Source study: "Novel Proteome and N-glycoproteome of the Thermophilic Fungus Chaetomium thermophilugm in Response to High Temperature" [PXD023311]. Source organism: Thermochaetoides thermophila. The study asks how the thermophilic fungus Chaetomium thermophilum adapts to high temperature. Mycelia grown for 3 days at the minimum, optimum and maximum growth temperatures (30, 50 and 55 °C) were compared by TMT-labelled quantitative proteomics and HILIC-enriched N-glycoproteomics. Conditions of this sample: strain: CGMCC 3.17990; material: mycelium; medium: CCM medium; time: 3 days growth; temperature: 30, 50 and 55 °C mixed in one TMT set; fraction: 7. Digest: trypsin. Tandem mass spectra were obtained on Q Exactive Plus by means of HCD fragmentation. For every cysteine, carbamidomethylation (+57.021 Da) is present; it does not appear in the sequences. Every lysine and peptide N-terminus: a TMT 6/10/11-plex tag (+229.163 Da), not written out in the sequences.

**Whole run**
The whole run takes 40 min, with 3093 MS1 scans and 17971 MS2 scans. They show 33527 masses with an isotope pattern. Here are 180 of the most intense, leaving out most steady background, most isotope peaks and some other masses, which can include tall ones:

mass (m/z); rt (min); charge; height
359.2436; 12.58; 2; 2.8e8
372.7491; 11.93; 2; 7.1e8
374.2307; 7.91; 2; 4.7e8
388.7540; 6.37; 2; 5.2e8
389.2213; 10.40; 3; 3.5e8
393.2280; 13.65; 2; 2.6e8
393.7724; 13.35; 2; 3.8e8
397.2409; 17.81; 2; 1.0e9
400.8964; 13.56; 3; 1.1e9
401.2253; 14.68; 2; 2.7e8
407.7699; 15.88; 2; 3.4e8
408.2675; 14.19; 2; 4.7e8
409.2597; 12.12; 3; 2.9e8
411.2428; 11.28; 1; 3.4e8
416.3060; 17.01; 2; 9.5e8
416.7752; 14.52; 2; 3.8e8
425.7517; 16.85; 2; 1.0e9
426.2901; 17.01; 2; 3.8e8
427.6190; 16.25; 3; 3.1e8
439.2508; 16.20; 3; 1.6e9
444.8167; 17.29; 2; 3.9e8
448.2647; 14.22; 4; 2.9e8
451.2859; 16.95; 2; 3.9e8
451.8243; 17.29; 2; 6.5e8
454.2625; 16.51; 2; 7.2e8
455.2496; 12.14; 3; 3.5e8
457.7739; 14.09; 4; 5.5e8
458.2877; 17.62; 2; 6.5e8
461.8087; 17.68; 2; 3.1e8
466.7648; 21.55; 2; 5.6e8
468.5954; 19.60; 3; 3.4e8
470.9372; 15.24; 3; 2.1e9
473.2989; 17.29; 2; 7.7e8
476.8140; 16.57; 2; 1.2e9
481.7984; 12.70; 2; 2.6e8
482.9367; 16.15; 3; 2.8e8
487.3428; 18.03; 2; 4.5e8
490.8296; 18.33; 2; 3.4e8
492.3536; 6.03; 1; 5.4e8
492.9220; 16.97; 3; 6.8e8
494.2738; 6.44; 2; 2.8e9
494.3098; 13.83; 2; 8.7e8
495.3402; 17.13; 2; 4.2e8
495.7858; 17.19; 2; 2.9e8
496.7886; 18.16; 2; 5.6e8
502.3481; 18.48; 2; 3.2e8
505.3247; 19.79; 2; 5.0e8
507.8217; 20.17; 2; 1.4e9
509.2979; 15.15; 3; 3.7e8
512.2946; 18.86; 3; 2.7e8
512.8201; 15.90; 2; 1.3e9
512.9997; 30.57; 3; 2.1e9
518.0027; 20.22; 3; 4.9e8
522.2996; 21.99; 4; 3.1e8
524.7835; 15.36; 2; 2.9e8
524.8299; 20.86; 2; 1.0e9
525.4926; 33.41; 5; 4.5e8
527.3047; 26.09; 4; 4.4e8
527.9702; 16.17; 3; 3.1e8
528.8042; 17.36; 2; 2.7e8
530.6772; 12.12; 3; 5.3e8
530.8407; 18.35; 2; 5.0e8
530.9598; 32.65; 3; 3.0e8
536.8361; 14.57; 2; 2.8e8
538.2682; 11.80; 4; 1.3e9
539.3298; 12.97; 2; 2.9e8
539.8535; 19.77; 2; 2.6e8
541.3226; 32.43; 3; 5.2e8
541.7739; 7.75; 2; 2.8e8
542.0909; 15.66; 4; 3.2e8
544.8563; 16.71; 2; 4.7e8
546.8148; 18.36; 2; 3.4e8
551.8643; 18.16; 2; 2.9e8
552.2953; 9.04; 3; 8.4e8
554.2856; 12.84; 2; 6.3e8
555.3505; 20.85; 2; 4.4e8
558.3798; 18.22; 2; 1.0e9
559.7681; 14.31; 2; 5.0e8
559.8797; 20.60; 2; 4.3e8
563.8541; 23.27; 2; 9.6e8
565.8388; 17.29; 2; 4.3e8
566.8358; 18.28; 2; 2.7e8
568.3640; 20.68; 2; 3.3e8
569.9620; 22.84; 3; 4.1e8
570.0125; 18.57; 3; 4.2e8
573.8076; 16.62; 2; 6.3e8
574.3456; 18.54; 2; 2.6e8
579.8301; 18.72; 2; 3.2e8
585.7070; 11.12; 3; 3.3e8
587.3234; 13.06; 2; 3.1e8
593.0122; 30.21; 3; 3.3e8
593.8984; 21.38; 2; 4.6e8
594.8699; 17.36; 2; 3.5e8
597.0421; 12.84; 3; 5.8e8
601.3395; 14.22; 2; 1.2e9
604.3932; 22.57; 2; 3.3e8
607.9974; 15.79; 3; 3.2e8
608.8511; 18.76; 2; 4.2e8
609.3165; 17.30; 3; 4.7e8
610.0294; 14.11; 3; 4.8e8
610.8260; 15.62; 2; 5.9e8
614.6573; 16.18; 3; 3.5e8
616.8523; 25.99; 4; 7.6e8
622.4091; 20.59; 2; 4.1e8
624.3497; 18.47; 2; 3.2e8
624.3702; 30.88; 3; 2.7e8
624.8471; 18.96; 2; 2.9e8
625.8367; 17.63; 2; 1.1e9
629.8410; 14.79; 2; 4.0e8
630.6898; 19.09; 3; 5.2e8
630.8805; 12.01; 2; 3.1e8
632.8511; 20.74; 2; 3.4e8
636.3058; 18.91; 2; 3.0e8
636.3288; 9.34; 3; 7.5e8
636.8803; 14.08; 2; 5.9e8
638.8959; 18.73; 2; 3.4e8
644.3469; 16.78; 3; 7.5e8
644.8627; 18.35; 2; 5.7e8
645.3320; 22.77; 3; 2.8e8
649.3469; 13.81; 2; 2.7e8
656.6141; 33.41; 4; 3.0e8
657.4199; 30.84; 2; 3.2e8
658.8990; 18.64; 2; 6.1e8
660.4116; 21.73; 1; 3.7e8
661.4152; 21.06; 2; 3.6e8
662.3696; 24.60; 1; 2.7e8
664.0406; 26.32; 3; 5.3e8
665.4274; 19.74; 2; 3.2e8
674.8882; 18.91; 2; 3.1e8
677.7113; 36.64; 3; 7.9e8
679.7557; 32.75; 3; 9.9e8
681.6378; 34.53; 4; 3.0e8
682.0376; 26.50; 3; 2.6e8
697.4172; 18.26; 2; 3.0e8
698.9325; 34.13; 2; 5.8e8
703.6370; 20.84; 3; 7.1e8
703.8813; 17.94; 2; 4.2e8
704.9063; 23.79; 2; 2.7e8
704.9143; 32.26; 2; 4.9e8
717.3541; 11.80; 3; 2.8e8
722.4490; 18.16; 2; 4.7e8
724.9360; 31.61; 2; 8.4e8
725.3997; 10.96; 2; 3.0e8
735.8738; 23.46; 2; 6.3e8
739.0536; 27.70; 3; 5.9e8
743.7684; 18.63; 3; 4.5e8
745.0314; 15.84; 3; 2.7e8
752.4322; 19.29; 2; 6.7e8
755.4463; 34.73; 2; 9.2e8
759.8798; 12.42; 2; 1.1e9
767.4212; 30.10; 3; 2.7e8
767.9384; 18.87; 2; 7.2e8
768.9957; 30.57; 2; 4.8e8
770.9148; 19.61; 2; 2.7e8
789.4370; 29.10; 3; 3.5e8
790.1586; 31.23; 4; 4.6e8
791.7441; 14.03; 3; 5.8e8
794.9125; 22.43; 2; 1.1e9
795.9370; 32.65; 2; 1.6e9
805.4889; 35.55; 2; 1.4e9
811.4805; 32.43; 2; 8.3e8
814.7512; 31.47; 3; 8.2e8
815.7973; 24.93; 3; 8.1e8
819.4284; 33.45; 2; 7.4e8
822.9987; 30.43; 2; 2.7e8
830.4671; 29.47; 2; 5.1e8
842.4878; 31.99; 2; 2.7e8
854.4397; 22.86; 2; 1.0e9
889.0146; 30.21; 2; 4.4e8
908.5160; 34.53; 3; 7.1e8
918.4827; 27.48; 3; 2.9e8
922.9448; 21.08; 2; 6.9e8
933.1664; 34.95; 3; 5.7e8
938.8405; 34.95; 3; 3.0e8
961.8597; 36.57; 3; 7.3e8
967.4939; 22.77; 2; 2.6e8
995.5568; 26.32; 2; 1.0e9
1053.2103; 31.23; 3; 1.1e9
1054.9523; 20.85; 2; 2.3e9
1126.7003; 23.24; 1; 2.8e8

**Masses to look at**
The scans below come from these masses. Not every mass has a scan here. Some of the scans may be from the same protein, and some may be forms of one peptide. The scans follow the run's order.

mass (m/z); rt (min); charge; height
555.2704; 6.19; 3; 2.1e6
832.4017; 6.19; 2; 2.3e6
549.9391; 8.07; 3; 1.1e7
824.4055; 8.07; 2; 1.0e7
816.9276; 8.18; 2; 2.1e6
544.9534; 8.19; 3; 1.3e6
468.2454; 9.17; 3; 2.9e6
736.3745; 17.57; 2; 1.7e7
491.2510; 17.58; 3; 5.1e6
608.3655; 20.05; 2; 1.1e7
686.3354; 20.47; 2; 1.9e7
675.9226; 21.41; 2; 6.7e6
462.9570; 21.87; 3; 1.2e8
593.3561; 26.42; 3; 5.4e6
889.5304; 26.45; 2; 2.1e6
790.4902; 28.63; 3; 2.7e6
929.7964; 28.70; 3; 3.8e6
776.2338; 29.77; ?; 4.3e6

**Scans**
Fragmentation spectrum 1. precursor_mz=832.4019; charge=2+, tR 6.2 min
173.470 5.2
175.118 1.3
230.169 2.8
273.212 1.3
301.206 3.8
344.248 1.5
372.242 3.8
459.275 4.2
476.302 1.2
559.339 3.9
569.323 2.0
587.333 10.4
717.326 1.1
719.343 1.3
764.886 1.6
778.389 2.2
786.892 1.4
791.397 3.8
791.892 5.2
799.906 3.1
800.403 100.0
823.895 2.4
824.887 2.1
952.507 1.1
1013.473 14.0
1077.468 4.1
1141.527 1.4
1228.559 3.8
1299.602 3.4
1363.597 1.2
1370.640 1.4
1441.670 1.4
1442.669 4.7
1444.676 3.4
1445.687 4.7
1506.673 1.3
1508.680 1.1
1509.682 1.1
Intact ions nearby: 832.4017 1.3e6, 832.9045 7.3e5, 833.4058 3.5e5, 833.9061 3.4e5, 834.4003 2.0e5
Possible identities:
- AASQPGGM(+15.99)AAGSSGNR 0.90
Explained peaks:
173.470 5.2 [?]
175.118 1.3 [y1]
230.169 2.8 [tag ion]
273.212 1.3 [a1]
301.206 3.8 [b1]
344.248 1.5 [a2]
372.242 3.8 [b2]
459.275 4.2 [b3]
476.302 1.2 [?]
559.339 3.9 [a4]
569.323 2.0 [b4-H2O]
587.333 10.4 [b4]
717.326 1.1 [?]
719.343 1.3 [y8]
764.886 1.6 [?]
778.389 2.2 [?]
786.892 1.4 [?]
791.397 3.8 [?]
791.892 5.2 [?]
799.906 3.1 [?]
800.403 100.0 [precursor-CH4SO++]
823.895 2.4 [precursor-NH3++]
824.887 2.1 [?]
952.507 1.1 [b9-CH4SO]
1013.473 14.0 [y12-CH4SO]
1077.468 4.1 [y12]
1141.527 1.4 [y13-CH4SO]
1228.559 3.8 [y14-CH4SO]
1299.602 3.4 [y15-CH4SO]
1363.597 1.2 [y15]
1370.640 1.4 [?]
1441.670 1.4 [?]
1442.669 4.7 [?]
1444.676 3.4 [?]
1445.687 4.7 [?]
1506.673 1.3 [?]
1508.680 1.1 [?]
1509.682 1.1 [?]

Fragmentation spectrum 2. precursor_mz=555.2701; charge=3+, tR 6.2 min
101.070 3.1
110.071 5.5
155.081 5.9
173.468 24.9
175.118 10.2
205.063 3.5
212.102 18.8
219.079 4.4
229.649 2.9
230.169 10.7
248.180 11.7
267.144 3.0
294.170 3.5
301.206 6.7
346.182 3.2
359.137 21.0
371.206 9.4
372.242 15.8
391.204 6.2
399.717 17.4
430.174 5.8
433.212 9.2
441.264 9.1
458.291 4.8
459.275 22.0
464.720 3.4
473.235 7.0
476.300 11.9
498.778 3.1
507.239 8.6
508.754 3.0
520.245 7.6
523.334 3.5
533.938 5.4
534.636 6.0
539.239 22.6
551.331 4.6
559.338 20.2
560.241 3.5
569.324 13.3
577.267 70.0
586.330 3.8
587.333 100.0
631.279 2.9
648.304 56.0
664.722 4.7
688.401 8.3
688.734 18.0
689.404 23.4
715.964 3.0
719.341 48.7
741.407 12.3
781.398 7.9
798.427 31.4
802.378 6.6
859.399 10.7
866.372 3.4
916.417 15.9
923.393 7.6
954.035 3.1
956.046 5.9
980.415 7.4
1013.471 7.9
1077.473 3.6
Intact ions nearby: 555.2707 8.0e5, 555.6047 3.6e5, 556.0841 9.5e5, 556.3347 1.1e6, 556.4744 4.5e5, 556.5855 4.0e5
Same neutral mass as scan 1, at another charge and at about the same time. Recurring here: that scan's b1, b2, b3, b4, y1, y8 and y12.
Possible identities:
- AASQPGGM(+15.99)AAGSSGNR 0.99
Explained peaks:
101.070 3.1 [imm. Q]
110.071 5.5 [?]
155.081 5.9 [int(PG)]
173.468 24.9 [?]
175.118 10.2 [y1]
205.063 3.5 [int(GM(+15.99))]
212.102 18.8 [int(PGG)]
219.079 4.4 [int(M(+15.99)A)]
229.649 2.9 [?]
230.169 10.7 [tag ion]
248.180 11.7 [?]
267.144 3.0 [?]
294.170 3.5 [?]
301.206 6.7 [b1]
346.182 3.2 [y3]
359.137 21.0 [int(PGGM(+15.99))]
371.206 9.4 [?]
372.242 15.8 [b2]
391.204 6.2 [?]
399.717 17.4 [?]
430.174 5.8 [int(PGGM(+15.99)A)]
433.212 9.2 [y4]
441.264 9.1 [b3-H2O]
458.291 4.8 [?]
459.275 22.0 [b3]
464.720 3.4 [?]
473.235 7.0 [?]
476.300 11.9 [?]
498.778 3.1 [?]
507.239 8.6 [y12-CH4SO++]
508.754 3.0 [?]
520.245 7.6 [y5]
523.334 3.5 [?]
533.938 5.4 [precursor-CH4SO+++]
534.636 6.0 [?]
539.239 22.6 [y12++]
551.331 4.6 [?]
559.338 20.2 [a4]
560.241 3.5 [y6-NH3]
569.324 13.3 [b4-H2O]
577.267 70.0 [y6]
586.330 3.8 [?]
587.333 100.0 [b4]
631.279 2.9 [y7-NH3]
648.304 56.0 [y7]
664.722 4.7 [?]
688.401 8.3 [?]
688.734 18.0 [?]
689.404 23.4 [?]
715.964 3.0 [?]
719.341 48.7 [y8]
741.407 12.3 [b6]
781.398 7.9 [b7-NH3]
798.427 31.4 [b7]
802.378 6.6 [y9-CH4SO]
859.399 10.7 [y10-CH4SO]
866.372 3.4 [y9]
916.417 15.9 [y11-CH4SO]
923.393 7.6 [y10]
954.035 3.1 [?]
956.046 5.9 [?]
980.415 7.4 [y11]
1013.471 7.9 [y12-CH4SO]
1077.473 3.6 [y12]

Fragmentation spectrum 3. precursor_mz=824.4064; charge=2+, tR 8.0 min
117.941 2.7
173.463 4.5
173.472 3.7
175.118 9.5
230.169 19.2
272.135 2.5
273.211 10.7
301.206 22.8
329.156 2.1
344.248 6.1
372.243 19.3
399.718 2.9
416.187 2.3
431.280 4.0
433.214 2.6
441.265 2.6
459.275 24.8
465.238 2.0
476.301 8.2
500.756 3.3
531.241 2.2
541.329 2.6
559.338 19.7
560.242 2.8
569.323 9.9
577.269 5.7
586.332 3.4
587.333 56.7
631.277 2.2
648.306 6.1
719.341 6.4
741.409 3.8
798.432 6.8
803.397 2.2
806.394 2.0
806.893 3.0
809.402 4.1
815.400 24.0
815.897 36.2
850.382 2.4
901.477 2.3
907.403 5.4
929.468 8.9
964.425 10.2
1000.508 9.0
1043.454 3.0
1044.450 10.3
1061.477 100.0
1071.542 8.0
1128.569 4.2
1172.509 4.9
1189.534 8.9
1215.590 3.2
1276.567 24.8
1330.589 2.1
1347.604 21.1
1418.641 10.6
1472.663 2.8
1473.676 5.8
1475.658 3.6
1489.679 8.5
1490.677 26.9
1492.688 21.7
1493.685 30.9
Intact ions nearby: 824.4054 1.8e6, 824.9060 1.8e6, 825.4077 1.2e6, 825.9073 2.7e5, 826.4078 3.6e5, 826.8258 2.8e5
Relative to scan 2, this peptide measures about 15.99 Da lighter. Recurring here: that scan's b4, b6, b7, y1, y4, y6, y7 and y8. Shifted by that mass, divided by the ion's charge: scan 2's y9 to 850.382, y10 to 907.403, y11 to 964.425, y12 to 1061.477, y12++ to 531.241.
Possible identities:
- AASQPGGMAAGSSGNR 0.99
Explained peaks:
117.941 2.7 [?]
173.463 4.5 [?]
173.472 3.7 [?]
175.118 9.5 [y1]
230.169 19.2 [tag ion]
272.135 2.5 [y2-NH3]
273.211 10.7 [a1]
301.206 22.8 [b1]
329.156 2.1 [y3-NH3]
344.248 6.1 [a2]
372.243 19.3 [b2]
399.718 2.9 [?]
416.187 2.3 [y4-NH3]
431.280 4.0 [a3]
433.214 2.6 [y4]
441.265 2.6 [b3-H2O]
459.275 24.8 [b3]
465.238 2.0 [?]
476.301 8.2 [?]
500.756 3.3 [?]
531.241 2.2 [y12++]
541.329 2.6 [?]
559.338 19.7 [a4]
560.242 2.8 [y6-NH3]
569.323 9.9 [b4-H2O]
577.269 5.7 [y6]
586.332 3.4 [?]
587.333 56.7 [b4]
631.277 2.2 [y7-NH3]
648.306 6.1 [y7]
719.341 6.4 [y8]
741.409 3.8 [b6]
798.432 6.8 [b7]
803.397 2.2 [?]
806.394 2.0 [?]
806.893 3.0 [?]
809.402 4.1 [?]
815.400 24.0 [precursor-H2O++]
815.897 36.2 [precursor-NH3++]
850.382 2.4 [y9]
901.477 2.3 [a8]
907.403 5.4 [y10]
929.468 8.9 [b8]
964.425 10.2 [y11]
1000.508 9.0 [b9]
1043.454 3.0 [?]
1044.450 10.3 [y12-NH3]
1061.477 100.0 [y12]
1071.542 8.0 [b10]
1128.569 4.2 [b11]
1172.509 4.9 [y13-NH3]
1189.534 8.9 [y13]
1215.590 3.2 [b12]
1276.567 24.8 [y14]
1330.589 2.1 [y15-NH3]
1347.604 21.1 [y15]
1418.641 10.6 [?]
1472.663 2.8 [?]
1473.676 5.8 [?]
1475.658 3.6 [?]
1489.679 8.5 [?]
1490.677 26.9 [?]
1492.688 21.7 [?]
1493.685 30.9 [?]

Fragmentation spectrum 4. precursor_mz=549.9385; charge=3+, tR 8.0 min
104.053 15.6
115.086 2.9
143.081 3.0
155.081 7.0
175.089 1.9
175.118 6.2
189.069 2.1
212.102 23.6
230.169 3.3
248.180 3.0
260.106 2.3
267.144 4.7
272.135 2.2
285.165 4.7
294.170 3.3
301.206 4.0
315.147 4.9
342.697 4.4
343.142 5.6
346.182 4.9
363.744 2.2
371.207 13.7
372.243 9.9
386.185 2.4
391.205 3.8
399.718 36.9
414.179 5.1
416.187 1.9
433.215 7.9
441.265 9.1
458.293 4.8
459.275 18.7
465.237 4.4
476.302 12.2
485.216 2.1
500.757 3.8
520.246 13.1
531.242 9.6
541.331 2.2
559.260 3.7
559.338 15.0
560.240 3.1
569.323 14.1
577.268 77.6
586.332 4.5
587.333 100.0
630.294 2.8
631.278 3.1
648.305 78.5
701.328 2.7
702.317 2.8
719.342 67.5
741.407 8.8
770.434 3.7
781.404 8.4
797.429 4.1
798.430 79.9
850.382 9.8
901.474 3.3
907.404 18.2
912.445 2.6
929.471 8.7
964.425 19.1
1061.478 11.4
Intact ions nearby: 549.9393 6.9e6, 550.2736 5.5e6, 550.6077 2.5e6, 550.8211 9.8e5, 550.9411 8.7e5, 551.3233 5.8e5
Same neutral mass as scan 3, at another charge and at about the same time. The peaks in common include scan 3's y6, y7, y8, y9, y10, y11, y12 and y12++.
Possible identities:
- AASQPGGMAAGSSGNR 0.99
Explained peaks:
104.053 15.6 [imm. M]
115.086 2.9 [int(AA-CO)]
143.081 3.0 [int(AA)]
155.081 7.0 [int(PG)]
175.089 1.9 [?]
175.118 6.2 [y1]
189.069 2.1 [int(GM)]
212.102 23.6 [int(PGG)]
230.169 3.3 [tag ion]
248.180 3.0 [?]
260.106 2.3 [int(GMA)]
267.144 4.7 [?]
272.135 2.2 [y2-NH3]
285.165 4.7 [?]
294.170 3.3 [?]
301.206 4.0 [b1]
315.147 4.9 [?]
342.697 4.4 [?]
343.142 5.6 [int(PGGM)]
346.182 4.9 [y3]
363.744 2.2 [?]
371.207 13.7 [?]
372.243 9.9 [b2]
386.185 2.4 [?]
391.205 3.8 [?]
399.718 36.9 [?]
414.179 5.1 [int(PGGMA)]
416.187 1.9 [y4-NH3]
433.215 7.9 [y4]
441.265 9.1 [b3-H2O]
458.293 4.8 [?]
459.275 18.7 [b3]
465.237 4.4 [?]
476.302 12.2 [?]
485.216 2.1 [int(PGGMAA)]
500.757 3.8 [?]
520.246 13.1 [y5]
531.242 9.6 [y12++]
541.331 2.2 [?]
559.260 3.7 [y6-H2O]
559.338 15.0 [a4]
560.240 3.1 [y6-NH3]
569.323 14.1 [b4-H2O]
577.268 77.6 [y6]
586.332 4.5 [?]
587.333 100.0 [b4]
630.294 2.8 [y7-H2O]
631.278 3.1 [y7-NH3]
648.305 78.5 [y7]
701.328 2.7 [y8-H2O]
702.317 2.8 [y8-NH3]
719.342 67.5 [y8]
741.407 8.8 [b6]
770.434 3.7 [a7]
781.404 8.4 [b7-NH3]
797.429 4.1 [?]
798.430 79.9 [b7]
850.382 9.8 [y9]
901.474 3.3 [a8]
907.404 18.2 [y10]
912.445 2.6 [b8-NH3]
929.471 8.7 [b8]
964.425 19.1 [y11]
1061.478 11.4 [y12]

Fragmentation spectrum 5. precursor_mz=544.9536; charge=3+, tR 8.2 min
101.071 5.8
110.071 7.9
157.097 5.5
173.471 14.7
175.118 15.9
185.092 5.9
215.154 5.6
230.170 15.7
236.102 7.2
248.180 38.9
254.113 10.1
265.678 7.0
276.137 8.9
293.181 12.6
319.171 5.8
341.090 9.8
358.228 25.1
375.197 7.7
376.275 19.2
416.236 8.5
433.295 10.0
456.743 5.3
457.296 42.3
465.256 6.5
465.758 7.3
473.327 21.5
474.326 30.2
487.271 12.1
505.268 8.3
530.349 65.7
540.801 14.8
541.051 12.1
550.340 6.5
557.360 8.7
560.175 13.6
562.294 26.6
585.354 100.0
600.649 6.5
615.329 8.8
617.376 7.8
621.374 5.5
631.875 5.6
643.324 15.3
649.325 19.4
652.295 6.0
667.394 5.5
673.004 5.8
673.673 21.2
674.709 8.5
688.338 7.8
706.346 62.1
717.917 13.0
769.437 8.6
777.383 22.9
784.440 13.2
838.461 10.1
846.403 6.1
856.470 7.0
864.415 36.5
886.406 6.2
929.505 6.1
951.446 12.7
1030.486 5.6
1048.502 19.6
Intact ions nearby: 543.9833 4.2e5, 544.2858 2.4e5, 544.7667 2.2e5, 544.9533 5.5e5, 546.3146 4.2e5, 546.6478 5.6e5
Possible identities:
- QVQPSSAGSGSVSGR 0.99
Explained peaks:
101.071 5.8 [imm. Q]
110.071 7.9 [?]
157.097 5.5 [int(PS-CO)]
173.471 14.7 [?]
175.118 15.9 [y1]
185.092 5.9 [int(PS)]
215.154 5.6 [?]
230.170 15.7 [tag ion]
236.102 7.2 [?]
248.180 38.9 [?]
254.113 10.1 [?]
265.678 7.0 [?]
276.137 8.9 [?]
293.181 12.6 [?]
319.171 5.8 [y3]
341.090 9.8 [?]
358.228 25.1 [b1]
375.197 7.7 [?]
376.275 19.2 [?]
416.236 8.5 [?]
433.295 10.0 [?]
456.743 5.3 [?]
457.296 42.3 [b2]
465.256 6.5 [?]
465.758 7.3 [?]
473.327 21.5 [?]
474.326 30.2 [?]
487.271 12.1 [?]
505.268 8.3 [y5]
530.349 65.7 [?]
540.801 14.8 [?]
541.051 12.1 [?]
550.340 6.5 [?]
557.360 8.7 [a3]
560.175 13.6 [?]
562.294 26.6 [y6]
585.354 100.0 [b3]
600.649 6.5 [?]
615.329 8.8 [?]
617.376 7.8 [?]
621.374 5.5 [?]
631.875 5.6 [?]
643.324 15.3 [?]
649.325 19.4 [y7]
652.295 6.0 [?]
667.394 5.5 [?]
673.004 5.8 [?]
673.673 21.2 [?]
674.709 8.5 [?]
688.338 7.8 [y8-H2O]
706.346 62.1 [y8]
717.917 13.0 [?]
769.437 8.6 [b5]
777.383 22.9 [y9]
784.440 13.2 [?]
838.461 10.1 [b6-H2O]
846.403 6.1 [y10-H2O]
856.470 7.0 [b6]
864.415 36.5 [y10]
886.406 6.2 [?]
929.505 6.1 [?]
951.446 12.7 [y11]
1030.486 5.6 [y12-H2O]
1048.502 19.6 [y12]

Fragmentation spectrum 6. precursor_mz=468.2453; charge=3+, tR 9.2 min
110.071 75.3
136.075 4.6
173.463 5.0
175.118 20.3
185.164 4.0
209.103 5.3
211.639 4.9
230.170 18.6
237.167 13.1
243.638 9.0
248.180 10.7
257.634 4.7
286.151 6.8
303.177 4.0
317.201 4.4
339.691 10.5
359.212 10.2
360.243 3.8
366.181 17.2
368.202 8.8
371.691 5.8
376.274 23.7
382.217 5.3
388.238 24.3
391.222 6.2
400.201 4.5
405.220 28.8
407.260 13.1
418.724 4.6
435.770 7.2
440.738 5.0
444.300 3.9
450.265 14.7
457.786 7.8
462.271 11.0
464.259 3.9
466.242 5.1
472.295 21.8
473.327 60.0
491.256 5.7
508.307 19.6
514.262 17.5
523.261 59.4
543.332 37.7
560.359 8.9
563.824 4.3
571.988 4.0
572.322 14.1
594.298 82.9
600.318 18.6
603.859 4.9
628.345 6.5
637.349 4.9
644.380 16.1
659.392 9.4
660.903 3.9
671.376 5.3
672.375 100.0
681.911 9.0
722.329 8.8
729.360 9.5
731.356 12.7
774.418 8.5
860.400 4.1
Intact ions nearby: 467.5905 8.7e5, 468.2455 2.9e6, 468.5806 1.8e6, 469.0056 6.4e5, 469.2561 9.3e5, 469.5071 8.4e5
Possible identities:
- EIAEHAGYQR 0.99
Explained peaks:
110.071 75.3 [imm. H]
136.075 4.6 [imm. Y]
173.463 5.0 [?]
175.118 20.3 [y1]
185.164 4.0 [?]
209.103 5.3 [int(HA)]
211.639 4.9 [?]
230.170 18.6 [tag ion]
237.167 13.1 [?]
243.638 9.0 [?]
248.180 10.7 [?]
257.634 4.7 [?]
286.151 6.8 [y2-NH3]
303.177 4.0 [y2]
317.201 4.4 [?]
339.691 10.5 [?]
359.212 10.2 [b1]
360.243 3.8 [?]
366.181 17.2 [y6++]
368.202 8.8 [?]
371.691 5.8 [?]
376.274 23.7 [?]
382.217 5.3 [?]
388.238 24.3 [?]
391.222 6.2 [?]
400.201 4.5 [?]
405.220 28.8 [b5++]
407.260 13.1 [?]
418.724 4.6 [?]
435.770 7.2 [?]
440.738 5.0 [b6++]
444.300 3.9 [a2]
450.265 14.7 [?]
457.786 7.8 [?]
462.271 11.0 [?]
464.259 3.9 [?]
466.242 5.1 [y3]
472.295 21.8 [b2]
473.327 60.0 [?]
491.256 5.7 [?]
508.307 19.6 [?]
514.262 17.5 [?]
523.261 59.4 [y4]
543.332 37.7 [b3]
560.359 8.9 [?]
563.824 4.3 [?]
571.988 4.0 [?]
572.322 14.1 [?]
594.298 82.9 [y5]
600.318 18.6 [?]
603.859 4.9 [?]
628.345 6.5 [?]
637.349 4.9 [?]
644.380 16.1 [a4]
659.392 9.4 [?]
660.903 3.9 [?]
671.376 5.3 [?]
672.375 100.0 [b4]
681.911 9.0 [?]
722.329 8.8 [?]
729.360 9.5 [?]
731.356 12.7 [y6]
774.418 8.5 [?]
860.400 4.1 [y7]

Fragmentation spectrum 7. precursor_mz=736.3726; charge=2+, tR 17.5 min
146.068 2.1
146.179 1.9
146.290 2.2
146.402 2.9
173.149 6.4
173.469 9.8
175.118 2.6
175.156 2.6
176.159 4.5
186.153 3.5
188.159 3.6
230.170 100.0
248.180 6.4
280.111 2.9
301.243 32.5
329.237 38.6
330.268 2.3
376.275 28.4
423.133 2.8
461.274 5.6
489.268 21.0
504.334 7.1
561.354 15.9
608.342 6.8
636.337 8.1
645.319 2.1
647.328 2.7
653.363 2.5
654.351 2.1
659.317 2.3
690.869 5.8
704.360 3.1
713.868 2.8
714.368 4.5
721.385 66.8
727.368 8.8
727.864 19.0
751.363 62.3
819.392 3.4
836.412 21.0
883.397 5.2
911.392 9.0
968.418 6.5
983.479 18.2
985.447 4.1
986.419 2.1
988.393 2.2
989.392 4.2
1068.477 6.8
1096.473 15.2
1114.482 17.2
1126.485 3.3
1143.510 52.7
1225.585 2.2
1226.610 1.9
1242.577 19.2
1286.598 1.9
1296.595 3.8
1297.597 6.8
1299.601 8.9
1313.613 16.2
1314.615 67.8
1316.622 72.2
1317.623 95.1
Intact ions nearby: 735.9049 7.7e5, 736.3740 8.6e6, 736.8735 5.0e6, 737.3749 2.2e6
Possible identities:
- VCFDCGQK 0.99
Explained peaks:
146.068 2.1 [?]
146.179 1.9 [?]
146.290 2.2 [?]
146.402 2.9 [?]
173.149 6.4 [?]
173.469 9.8 [?]
175.118 2.6 [?]
175.156 2.6 [?]
176.159 4.5 [?]
186.153 3.5 [?]
188.159 3.6 [?]
230.170 100.0 [tag ion]
248.180 6.4 [?]
280.111 2.9 [?]
301.243 32.5 [a1]
329.237 38.6 [b1]
330.268 2.3 [?]
376.275 28.4 [y1]
423.133 2.8 [int(CFD)]
461.274 5.6 [a2]
489.268 21.0 [b2]
504.334 7.1 [y2]
561.354 15.9 [y3]
608.342 6.8 [a3]
636.337 8.1 [b3]
645.319 2.1 [?]
647.328 2.7 [?]
653.363 2.5 [?]
654.351 2.1 [?]
659.317 2.3 [?]
690.869 5.8 [?]
704.360 3.1 [y4-NH3]
713.868 2.8 [?]
714.368 4.5 [?]
721.385 66.8 [y4]
727.368 8.8 [precursor-H2O++]
727.864 19.0 [precursor-NH3++]
751.363 62.3 [b4]
819.392 3.4 [y5-NH3]
836.412 21.0 [y5]
883.397 5.2 [a5]
911.392 9.0 [b5]
968.418 6.5 [b6]
983.479 18.2 [y6]
985.447 4.1 [?]
986.419 2.1 [?]
988.393 2.2 [?]
989.392 4.2 [?]
1068.477 6.8 [a7]
1096.473 15.2 [b7]
1114.482 17.2 [?]
1126.485 3.3 [y7-NH3]
1143.510 52.7 [y7]
1225.585 2.2 [?]
1226.610 1.9 [?]
1242.577 19.2 [?]
1286.598 1.9 [?]
1296.595 3.8 [?]
1297.597 6.8 [?]
1299.601 8.9 [?]
1313.613 16.2 [?]
1314.615 67.8 [?]
1316.622 72.2 [?]
1317.623 95.1 [?]

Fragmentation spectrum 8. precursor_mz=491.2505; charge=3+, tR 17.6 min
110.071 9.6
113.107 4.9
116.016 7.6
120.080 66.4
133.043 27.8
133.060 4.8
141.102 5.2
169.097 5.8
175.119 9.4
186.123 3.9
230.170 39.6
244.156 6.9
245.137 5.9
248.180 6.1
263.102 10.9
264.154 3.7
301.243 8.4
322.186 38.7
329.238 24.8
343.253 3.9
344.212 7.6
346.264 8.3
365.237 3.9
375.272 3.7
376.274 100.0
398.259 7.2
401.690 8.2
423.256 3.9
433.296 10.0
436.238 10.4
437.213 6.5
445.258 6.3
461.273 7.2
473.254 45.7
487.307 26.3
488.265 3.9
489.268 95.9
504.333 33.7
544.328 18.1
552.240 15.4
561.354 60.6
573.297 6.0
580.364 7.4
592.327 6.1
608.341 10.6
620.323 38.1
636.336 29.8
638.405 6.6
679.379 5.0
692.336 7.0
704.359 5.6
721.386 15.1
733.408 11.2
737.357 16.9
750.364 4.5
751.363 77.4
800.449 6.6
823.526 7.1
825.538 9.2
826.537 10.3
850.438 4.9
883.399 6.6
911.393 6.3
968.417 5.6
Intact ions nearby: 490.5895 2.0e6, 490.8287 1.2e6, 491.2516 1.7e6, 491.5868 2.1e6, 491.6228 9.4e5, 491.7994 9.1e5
The same neutral mass as scan 7, at another charge and at about the same time. Shared peaks include that scan's b3, b4, b5, b6, y1, y2, y3 and y4.
Possible identities:
- VCFDCGQK 0.99
Explained peaks:
110.071 9.6 [?]
113.107 4.9 [?]
116.016 7.6 [?]
120.080 66.4 [imm. F]
133.043 27.8 [imm. C(cam)]
133.060 4.8 [?]
141.102 5.2 [?]
169.097 5.8 [?]
175.119 9.4 [?]
186.123 3.9 [?]
230.170 39.6 [tag ion]
244.156 6.9 [y2-NH3++]
245.137 5.9 [?]
248.180 6.1 [?]
263.102 10.9 [int(FD)]
264.154 3.7 [?]
301.243 8.4 [a1]
322.186 38.7 [?]
329.238 24.8 [b1]
343.253 3.9 [?]
344.212 7.6 [?]
346.264 8.3 [?]
365.237 3.9 [?]
375.272 3.7 [?]
376.274 100.0 [y1]
398.259 7.2 [?]
401.690 8.2 [?]
423.256 3.9 [?]
433.296 10.0 [?]
436.238 10.4 [?]
437.213 6.5 [?]
445.258 6.3 [?]
461.273 7.2 [a2]
473.254 45.7 [?]
487.307 26.3 [y2-NH3]
488.265 3.9 [?]
489.268 95.9 [b2]
504.333 33.7 [y2]
544.328 18.1 [y3-NH3]
552.240 15.4 [?]
561.354 60.6 [y3]
573.297 6.0 [?]
580.364 7.4 [?]
592.327 6.1 [?]
608.341 10.6 [a3]
620.323 38.1 [?]
636.336 29.8 [b3]
638.405 6.6 [?]
679.379 5.0 [?]
692.336 7.0 [?]
704.359 5.6 [y4-NH3]
721.386 15.1 [y4]
733.408 11.2 [?]
737.357 16.9 [?]
750.364 4.5 [?]
751.363 77.4 [b4]
800.449 6.6 [?]
823.526 7.1 [?]
825.538 9.2 [?]
826.537 10.3 [?]
850.438 4.9 [?]
883.399 6.6 [a5]
911.393 6.3 [b5]
968.417 5.6 [b6]

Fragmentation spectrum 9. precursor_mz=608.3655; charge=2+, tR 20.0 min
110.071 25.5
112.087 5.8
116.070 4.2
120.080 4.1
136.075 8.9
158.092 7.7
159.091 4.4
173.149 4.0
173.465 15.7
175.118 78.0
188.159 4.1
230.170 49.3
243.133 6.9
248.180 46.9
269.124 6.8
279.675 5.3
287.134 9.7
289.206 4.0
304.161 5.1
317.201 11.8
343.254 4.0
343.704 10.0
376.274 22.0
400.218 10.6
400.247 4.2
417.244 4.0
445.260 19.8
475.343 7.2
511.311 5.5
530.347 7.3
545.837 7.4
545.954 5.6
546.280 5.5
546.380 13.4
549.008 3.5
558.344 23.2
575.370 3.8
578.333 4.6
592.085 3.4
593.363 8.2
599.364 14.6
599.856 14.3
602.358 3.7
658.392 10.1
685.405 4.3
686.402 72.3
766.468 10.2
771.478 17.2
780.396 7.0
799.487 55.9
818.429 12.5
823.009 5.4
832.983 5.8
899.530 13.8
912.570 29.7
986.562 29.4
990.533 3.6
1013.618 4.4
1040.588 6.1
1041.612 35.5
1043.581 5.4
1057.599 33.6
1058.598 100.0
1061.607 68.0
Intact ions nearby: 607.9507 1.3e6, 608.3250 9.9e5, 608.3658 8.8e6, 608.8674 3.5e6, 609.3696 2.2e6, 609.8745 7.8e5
Possible identities:
- SQLQILER 0.99
Explained peaks:
110.071 25.5 [?]
112.087 5.8 [imm. R-NH3]
116.070 4.2 [?]
120.080 4.1 [?]
136.075 8.9 [?]
158.092 7.7 [y1-NH3]
159.091 4.4 [?]
173.149 4.0 [?]
173.465 15.7 [?]
175.118 78.0 [y1]
188.159 4.1 [?]
230.170 49.3 [tag ion]
243.133 6.9 [int(LE)]
248.180 46.9 [?]
269.124 6.8 [?]
279.675 5.3 [?]
287.134 9.7 [y2-NH3]
289.206 4.0 [a1]
304.161 5.1 [y2]
317.201 11.8 [b1]
343.254 4.0 [?]
343.704 10.0 [?]
376.274 22.0 [?]
400.218 10.6 [y3-NH3]
400.247 4.2 [?]
417.244 4.0 [y3]
445.260 19.8 [b2]
475.343 7.2 [?]
511.311 5.5 [?]
530.347 7.3 [a3]
545.837 7.4 [?]
545.954 5.6 [?]
546.280 5.5 [?]
546.380 13.4 [?]
549.008 3.5 [?]
558.344 23.2 [b3]
575.370 3.8 [?]
578.333 4.6 [?]
592.085 3.4 [?]
593.363 8.2 [?]
599.364 14.6 [precursor-H2O++]
599.856 14.3 [precursor-NH3++]
602.358 3.7 [?]
658.392 10.1 [y5]
685.405 4.3 [?]
686.402 72.3 [b4]
766.468 10.2 [?]
771.478 17.2 [y6]
780.396 7.0 [?]
799.487 55.9 [b5]
818.429 12.5 [?]
823.009 5.4 [?]
832.983 5.8 [?]
899.530 13.8 [y7]
912.570 29.7 [b6]
986.562 29.4 [?]
990.533 3.6 [?]
1013.618 4.4 [a7]
1040.588 6.1 [?]
1041.612 35.5 [b7]
1043.581 5.4 [?]
1057.599 33.6 [?]
1058.598 100.0 [?]
1061.607 68.0 [?]

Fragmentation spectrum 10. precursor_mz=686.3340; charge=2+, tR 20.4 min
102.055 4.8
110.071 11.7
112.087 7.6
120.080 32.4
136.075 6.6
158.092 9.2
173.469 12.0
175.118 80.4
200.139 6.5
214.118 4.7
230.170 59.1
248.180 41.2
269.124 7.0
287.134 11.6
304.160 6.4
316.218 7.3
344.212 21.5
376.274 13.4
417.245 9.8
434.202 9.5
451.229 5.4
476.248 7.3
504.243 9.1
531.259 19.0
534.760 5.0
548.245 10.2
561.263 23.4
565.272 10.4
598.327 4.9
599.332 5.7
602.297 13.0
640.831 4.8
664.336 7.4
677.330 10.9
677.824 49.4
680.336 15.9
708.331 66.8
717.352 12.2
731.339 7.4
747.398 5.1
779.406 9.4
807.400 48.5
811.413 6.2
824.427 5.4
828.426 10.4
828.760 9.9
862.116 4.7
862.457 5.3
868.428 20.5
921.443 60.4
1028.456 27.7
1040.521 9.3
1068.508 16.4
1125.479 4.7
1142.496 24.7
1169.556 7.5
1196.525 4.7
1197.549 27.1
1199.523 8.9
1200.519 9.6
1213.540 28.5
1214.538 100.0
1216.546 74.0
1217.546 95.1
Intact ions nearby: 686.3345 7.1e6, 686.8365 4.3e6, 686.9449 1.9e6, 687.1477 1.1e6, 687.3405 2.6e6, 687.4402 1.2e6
Possible identities:
- NCGFVNFER 0.99
Explained peaks:
102.055 4.8 [imm. E]
110.071 11.7 [?]
112.087 7.6 [imm. R-NH3]
120.080 32.4 [imm. F]
136.075 6.6 [?]
158.092 9.2 [y1-NH3]
173.469 12.0 [?]
175.118 80.4 [y1]
200.139 6.5 [?]
214.118 4.7 [int(VN)]
230.170 59.1 [tag ion]
248.180 41.2 [?]
269.124 7.0 [?]
287.134 11.6 [y2-NH3]
304.160 6.4 [y2]
316.218 7.3 [a1]
344.212 21.5 [b1]
376.274 13.4 [?]
417.245 9.8 [?]
434.202 9.5 [y3-NH3]
451.229 5.4 [y3]
476.248 7.3 [a2]
504.243 9.1 [b2]
531.259 19.0 [?]
534.760 5.0 [?]
548.245 10.2 [y4-NH3]
561.263 23.4 [b3]
565.272 10.4 [y4]
598.327 4.9 [?]
599.332 5.7 [?]
602.297 13.0 [?]
640.831 4.8 [?]
664.336 7.4 [y5]
677.330 10.9 [precursor-H2O++]
677.824 49.4 [precursor-NH3++]
680.336 15.9 [a4]
708.331 66.8 [b4]
717.352 12.2 [?]
731.339 7.4 [?]
747.398 5.1 [?]
779.406 9.4 [a5]
807.400 48.5 [b5]
811.413 6.2 [y6]
824.427 5.4 [?]
828.426 10.4 [?]
828.760 9.9 [?]
862.116 4.7 [?]
862.457 5.3 [?]
868.428 20.5 [y7]
921.443 60.4 [b6]
1028.456 27.7 [y8]
1040.521 9.3 [a7]
1068.508 16.4 [b7]
1125.479 4.7 [?]
1142.496 24.7 [?]
1169.556 7.5 [a8]
1196.525 4.7 [?]
1197.549 27.1 [b8]
1199.523 8.9 [?]
1200.519 9.6 [?]
1213.540 28.5 [?]
1214.538 100.0 [?]
1216.546 74.0 [?]
1217.546 95.1 [?]

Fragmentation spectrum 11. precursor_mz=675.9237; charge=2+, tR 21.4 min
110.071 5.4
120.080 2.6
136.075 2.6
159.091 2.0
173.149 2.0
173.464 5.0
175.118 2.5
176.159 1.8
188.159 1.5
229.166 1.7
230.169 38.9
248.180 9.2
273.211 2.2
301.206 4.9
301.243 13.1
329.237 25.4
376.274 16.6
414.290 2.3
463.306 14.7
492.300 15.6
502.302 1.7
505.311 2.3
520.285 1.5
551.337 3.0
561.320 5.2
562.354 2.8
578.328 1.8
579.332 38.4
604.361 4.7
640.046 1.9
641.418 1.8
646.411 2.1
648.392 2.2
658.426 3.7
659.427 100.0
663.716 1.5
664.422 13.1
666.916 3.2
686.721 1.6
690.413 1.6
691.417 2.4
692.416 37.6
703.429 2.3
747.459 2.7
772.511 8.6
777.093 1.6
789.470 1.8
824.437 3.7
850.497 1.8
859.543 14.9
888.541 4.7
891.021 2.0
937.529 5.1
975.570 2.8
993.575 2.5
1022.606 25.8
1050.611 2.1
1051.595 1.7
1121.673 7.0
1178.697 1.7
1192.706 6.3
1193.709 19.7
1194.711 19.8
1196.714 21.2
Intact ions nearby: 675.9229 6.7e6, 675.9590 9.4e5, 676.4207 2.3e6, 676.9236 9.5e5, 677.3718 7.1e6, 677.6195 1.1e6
Possible identities:
- VYSIPVSK 0.99
Explained peaks:
110.071 5.4 [?]
120.080 2.6 [?]
136.075 2.6 [imm. Y]
159.091 2.0 [?]
173.149 2.0 [?]
173.464 5.0 [?]
175.118 2.5 [?]
176.159 1.8 [?]
188.159 1.5 [?]
229.166 1.7 [?]
230.169 38.9 [tag ion]
248.180 9.2 [?]
273.211 2.2 [?]
301.206 4.9 [?]
301.243 13.1 [a1]
329.237 25.4 [b1]
376.274 16.6 [y1]
414.290 2.3 [?]
463.306 14.7 [y2]
492.300 15.6 [b2]
502.302 1.7 [?]
505.311 2.3 [?]
520.285 1.5 [?]
551.337 3.0 [a3]
561.320 5.2 [b3-H2O]
562.354 2.8 [?]
578.328 1.8 [?]
579.332 38.4 [b3]
604.361 4.7 [?]
640.046 1.9 [?]
641.418 1.8 [y4-H2O]
646.411 2.1 [?]
648.392 2.2 [?]
658.426 3.7 [?]
659.427 100.0 [y4]
663.716 1.5 [?]
664.422 13.1 [a4]
666.916 3.2 [precursor-H2O++]
686.721 1.6 [?]
690.413 1.6 [?]
691.417 2.4 [?]
692.416 37.6 [b4]
703.429 2.3 [?]
747.459 2.7 [?]
772.511 8.6 [y5]
777.093 1.6 [?]
789.470 1.8 [b5]
824.437 3.7 [?]
850.497 1.8 [?]
859.543 14.9 [y6]
888.541 4.7 [b6]
891.021 2.0 [?]
937.529 5.1 [?]
975.570 2.8 [b7]
993.575 2.5 [?]
1022.606 25.8 [y7]
1050.611 2.1 [?]
1051.595 1.7 [?]
1121.673 7.0 [?]
1178.697 1.7 [?]
1192.706 6.3 [?]
1193.709 19.7 [?]
1194.711 19.8 [?]
1196.714 21.2 [?]
Another precursor seems to contribute: AISFVGGNK/2 at m/z 675.91, with b2 414.290, y4 604.361, b4 648.392, y5 703.429, b5 747.459, y6 850.497, y7 937.529, y8 1050.611

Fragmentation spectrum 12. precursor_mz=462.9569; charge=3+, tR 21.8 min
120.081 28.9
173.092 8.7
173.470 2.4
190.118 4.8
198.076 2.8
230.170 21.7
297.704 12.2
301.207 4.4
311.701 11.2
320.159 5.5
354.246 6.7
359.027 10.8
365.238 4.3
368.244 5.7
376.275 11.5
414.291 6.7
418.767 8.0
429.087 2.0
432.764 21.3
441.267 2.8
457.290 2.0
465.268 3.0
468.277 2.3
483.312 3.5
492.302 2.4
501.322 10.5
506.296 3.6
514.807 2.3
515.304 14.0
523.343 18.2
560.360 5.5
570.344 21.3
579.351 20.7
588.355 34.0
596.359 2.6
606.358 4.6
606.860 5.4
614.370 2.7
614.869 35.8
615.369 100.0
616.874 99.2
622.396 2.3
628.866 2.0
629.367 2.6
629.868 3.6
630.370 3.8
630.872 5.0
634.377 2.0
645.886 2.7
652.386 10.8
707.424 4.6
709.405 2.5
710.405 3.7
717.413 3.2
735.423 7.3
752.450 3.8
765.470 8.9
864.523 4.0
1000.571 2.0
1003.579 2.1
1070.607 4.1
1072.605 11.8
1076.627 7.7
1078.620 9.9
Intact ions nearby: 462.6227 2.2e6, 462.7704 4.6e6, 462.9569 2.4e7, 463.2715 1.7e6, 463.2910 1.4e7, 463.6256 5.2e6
Possible identities: unidentified

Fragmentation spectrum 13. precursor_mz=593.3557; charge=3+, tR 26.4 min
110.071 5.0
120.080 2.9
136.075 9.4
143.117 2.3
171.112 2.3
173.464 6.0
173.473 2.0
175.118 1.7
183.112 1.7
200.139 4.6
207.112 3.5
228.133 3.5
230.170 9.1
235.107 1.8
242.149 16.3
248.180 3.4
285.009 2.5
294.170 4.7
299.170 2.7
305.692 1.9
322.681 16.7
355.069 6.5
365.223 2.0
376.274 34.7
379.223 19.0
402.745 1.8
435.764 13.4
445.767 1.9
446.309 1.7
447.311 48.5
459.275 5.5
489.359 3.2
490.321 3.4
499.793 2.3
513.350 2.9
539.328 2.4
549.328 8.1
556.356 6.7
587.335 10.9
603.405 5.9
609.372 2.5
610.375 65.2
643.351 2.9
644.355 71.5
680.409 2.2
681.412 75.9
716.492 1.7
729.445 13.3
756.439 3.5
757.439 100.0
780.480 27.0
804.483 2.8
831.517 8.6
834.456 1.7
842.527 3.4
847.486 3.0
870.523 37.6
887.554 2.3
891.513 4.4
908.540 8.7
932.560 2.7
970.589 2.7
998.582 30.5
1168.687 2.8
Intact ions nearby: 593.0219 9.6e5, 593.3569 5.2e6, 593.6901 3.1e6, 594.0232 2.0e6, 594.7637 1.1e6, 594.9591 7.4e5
Possible identities:
- TGAQGLLQVAYAK 0.99
Explained peaks:
110.071 5.0 [?]
120.080 2.9 [?]
136.075 9.4 [imm. Y]
143.117 2.3 [int(GL-CO)]
171.112 2.3 [int(GL)]
173.464 6.0 [?]
173.473 2.0 [?]
175.118 1.7 [?]
183.112 1.7 [?]
200.139 4.6 [int(QV-CO)]
207.112 3.5 [int(AY-CO)]
228.133 3.5 [int(QV)]
230.170 9.1 [tag ion]
235.107 1.8 [int(AY)]
242.149 16.3 [int(LQ)]
248.180 3.4 [?]
285.009 2.5 [?]
294.170 4.7 [?]
299.170 2.7 [int(QGL)]
305.692 1.9 [y3++]
322.681 16.7 [?]
355.069 6.5 [?]
365.223 2.0 [?]
376.274 34.7 [y1]
379.223 19.0 [?]
402.745 1.8 [?]
435.764 13.4 [?]
445.767 1.9 [?]
446.309 1.7 [?]
447.311 48.5 [y2]
459.275 5.5 [b3]
489.359 3.2 [?]
490.321 3.4 [?]
499.793 2.3 [?]
513.350 2.9 [?]
539.328 2.4 [?]
549.328 8.1 [?]
556.356 6.7 [?]
587.335 10.9 [b4]
603.405 5.9 [?]
609.372 2.5 [?]
610.375 65.2 [y3]
643.351 2.9 [?]
644.355 71.5 [b5]
680.409 2.2 [?]
681.412 75.9 [y4]
716.492 1.7 [?]
729.445 13.3 [a6]
756.439 3.5 [?]
757.439 100.0 [b6]
780.480 27.0 [y5]
804.483 2.8 [?]
831.517 8.6 [?]
834.456 1.7 [?]
842.527 3.4 [a7]
847.486 3.0 [?]
870.523 37.6 [b7]
887.554 2.3 [?]
891.513 4.4 [y6-NH3]
908.540 8.7 [y6]
932.560 2.7 [?]
970.589 2.7 [a8]
998.582 30.5 [b8]
1168.687 2.8 [b10]

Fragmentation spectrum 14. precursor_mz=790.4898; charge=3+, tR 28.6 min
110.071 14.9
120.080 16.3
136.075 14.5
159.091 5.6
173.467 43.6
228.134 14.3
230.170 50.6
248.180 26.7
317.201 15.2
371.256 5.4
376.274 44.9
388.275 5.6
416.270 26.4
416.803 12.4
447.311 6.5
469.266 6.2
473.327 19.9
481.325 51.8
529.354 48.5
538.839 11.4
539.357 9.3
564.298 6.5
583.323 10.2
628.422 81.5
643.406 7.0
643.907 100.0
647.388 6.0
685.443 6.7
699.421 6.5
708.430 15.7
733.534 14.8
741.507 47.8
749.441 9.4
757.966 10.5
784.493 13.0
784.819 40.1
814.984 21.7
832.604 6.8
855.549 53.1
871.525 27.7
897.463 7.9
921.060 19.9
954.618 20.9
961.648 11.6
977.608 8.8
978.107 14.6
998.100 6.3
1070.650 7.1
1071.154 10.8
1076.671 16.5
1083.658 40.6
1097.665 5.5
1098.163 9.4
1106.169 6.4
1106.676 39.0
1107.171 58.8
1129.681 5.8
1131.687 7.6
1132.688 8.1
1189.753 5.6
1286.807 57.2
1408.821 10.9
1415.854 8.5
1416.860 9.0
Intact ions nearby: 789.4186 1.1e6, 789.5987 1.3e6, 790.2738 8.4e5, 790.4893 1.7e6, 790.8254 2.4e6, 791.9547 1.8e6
Possible identities:
- SVLVLNVEPLDEVKK 0.99
Explained peaks:
110.071 14.9 [?]
120.080 16.3 [?]
136.075 14.5 [?]
159.091 5.6 [?]
173.467 43.6 [?]
228.134 14.3 [int(LN)]
230.170 50.6 [tag ion]
248.180 26.7 [?]
317.201 15.2 [b1]
371.256 5.4 [?]
376.274 44.9 [y1]
388.275 5.6 [a2]
416.270 26.4 [b2]
416.803 12.4 [y3++]
447.311 6.5 [?]
469.266 6.2 [?]
473.327 19.9 [?]
481.325 51.8 [y4++]
529.354 48.5 [b3]
538.839 11.4 [y5++]
539.357 9.3 [?]
564.298 6.5 [?]
583.323 10.2 [?]
628.422 81.5 [b4]
643.406 7.0 [?]
643.907 100.0 [y7++]
647.388 6.0 [?]
685.443 6.7 [?]
699.421 6.5 [y8-H2O++]
708.430 15.7 [y8++]
733.534 14.8 [y2]
741.507 47.8 [b5]
749.441 9.4 [?]
757.966 10.5 [y9++]
784.493 13.0 [precursor-H2O+++]
784.819 40.1 [precursor-NH3+++]
814.984 21.7 [y10++]
832.604 6.8 [y3]
855.549 53.1 [b6]
871.525 27.7 [y11++]
897.463 7.9 [?]
921.060 19.9 [y12++]
954.618 20.9 [b7]
961.648 11.6 [y4]
977.608 8.8 [y13++]
978.107 14.6 [y13++ isotope]
998.100 6.3 [?]
1070.650 7.1 [?]
1071.154 10.8 [?]
1076.671 16.5 [y5]
1083.658 40.6 [b8]
1097.665 5.5 [?]
1098.163 9.4 [?]
1106.169 6.4 [?]
1106.676 39.0 [?]
1107.171 58.8 [?]
1129.681 5.8 [?]
1131.687 7.6 [?]
1132.688 8.1 [?]
1189.753 5.6 [y6]
1286.807 57.2 [y7]
1408.821 10.9 [b11]
1415.854 8.5 [y8]
1416.860 9.0 [y8 isotope]

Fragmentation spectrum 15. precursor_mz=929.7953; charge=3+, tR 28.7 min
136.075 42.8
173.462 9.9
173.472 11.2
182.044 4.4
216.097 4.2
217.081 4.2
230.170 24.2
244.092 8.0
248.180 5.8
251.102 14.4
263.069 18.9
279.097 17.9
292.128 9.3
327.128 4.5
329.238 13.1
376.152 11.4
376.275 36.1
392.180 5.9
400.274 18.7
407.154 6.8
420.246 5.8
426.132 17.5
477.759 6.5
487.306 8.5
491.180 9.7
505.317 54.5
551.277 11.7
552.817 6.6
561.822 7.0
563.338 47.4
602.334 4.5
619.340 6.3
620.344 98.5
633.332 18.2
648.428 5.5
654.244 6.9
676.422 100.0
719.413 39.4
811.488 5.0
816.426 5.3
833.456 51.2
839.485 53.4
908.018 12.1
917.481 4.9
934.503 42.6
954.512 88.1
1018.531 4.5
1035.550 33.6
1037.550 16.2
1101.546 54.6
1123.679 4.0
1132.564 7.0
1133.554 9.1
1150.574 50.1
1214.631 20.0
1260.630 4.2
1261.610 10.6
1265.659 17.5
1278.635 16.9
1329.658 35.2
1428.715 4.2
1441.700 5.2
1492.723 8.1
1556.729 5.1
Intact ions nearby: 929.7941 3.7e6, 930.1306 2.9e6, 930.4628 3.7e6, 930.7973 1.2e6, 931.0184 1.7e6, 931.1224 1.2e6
Possible identities: no confident match

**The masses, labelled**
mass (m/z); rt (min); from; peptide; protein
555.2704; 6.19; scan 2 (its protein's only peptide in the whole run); AASQPGGM(+15.99)AAGSSGNR; ER membrane protein SH3 (G0SGN8) (rests on one peptide)
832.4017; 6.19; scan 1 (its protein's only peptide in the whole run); AASQPGGM(+15.99)AAGSSGNR; ER membrane protein SH3 (G0SGN8) (rests on one peptide)
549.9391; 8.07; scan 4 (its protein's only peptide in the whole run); AASQPGGMAAGSSGNR; ER membrane protein SH3 (G0SGN8) (rests on one peptide)
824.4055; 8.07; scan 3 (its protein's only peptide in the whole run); AASQPGGMAAGSSGNR; ER membrane protein SH3 (G0SGN8) (rests on one peptide)
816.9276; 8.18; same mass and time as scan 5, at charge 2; QVQPSSAGSGSVSGR; Actin interacting protein 3 C-terminal domain-containing protein (G0S222)
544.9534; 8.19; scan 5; QVQPSSAGSGSVSGR; Actin interacting protein 3 C-terminal domain-containing protein (G0S222)
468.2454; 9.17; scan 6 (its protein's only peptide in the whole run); EIAEHAGYQR; Transcriptional regulatory protein RXT2 N-terminal domain-containing protein (G0SA35) (rests on one peptide)
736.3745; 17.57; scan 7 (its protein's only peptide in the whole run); VCFDCGQK; ARF GTPase activator-like protein (G0S3T9) (rests on one peptide)
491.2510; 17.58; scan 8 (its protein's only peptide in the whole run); VCFDCGQK; ARF GTPase activator-like protein (G0S3T9) (rests on one peptide)
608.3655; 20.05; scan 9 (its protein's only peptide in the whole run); SQLQILER; BRO1 domain-containing protein (G0S3A2) (rests on one peptide)
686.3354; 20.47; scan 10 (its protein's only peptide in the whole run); NCGFVNFER; RNA binding protein (G0S4S5) (rests on one peptide)
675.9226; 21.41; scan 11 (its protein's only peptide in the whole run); VYSIPVSK; Mitochondrial protein (G0S276) (rests on one peptide)
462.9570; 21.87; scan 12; unassigned; -
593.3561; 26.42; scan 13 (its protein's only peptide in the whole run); TGAQGLLQVAYAK; Uncharacterized protein (G0S439) (rests on one peptide)
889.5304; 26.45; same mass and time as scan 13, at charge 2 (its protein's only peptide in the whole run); TGAQGLLQVAYAK; Uncharacterized protein (G0S439) (rests on one peptide)
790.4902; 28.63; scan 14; SVLVLNVEPLDEVKK; Actin interacting protein 3 C-terminal domain-containing protein (G0S222)
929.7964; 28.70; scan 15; unassigned; -
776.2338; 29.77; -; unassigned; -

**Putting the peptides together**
- Scans 5 and 14: 2 peptides of Actin interacting protein 3 C-terminal domain-containing protein (CTHT_0015710, G0S222, Chaetomium thermophilum). These scans cover residues 52-66 and 596-610 of its 1135 residues.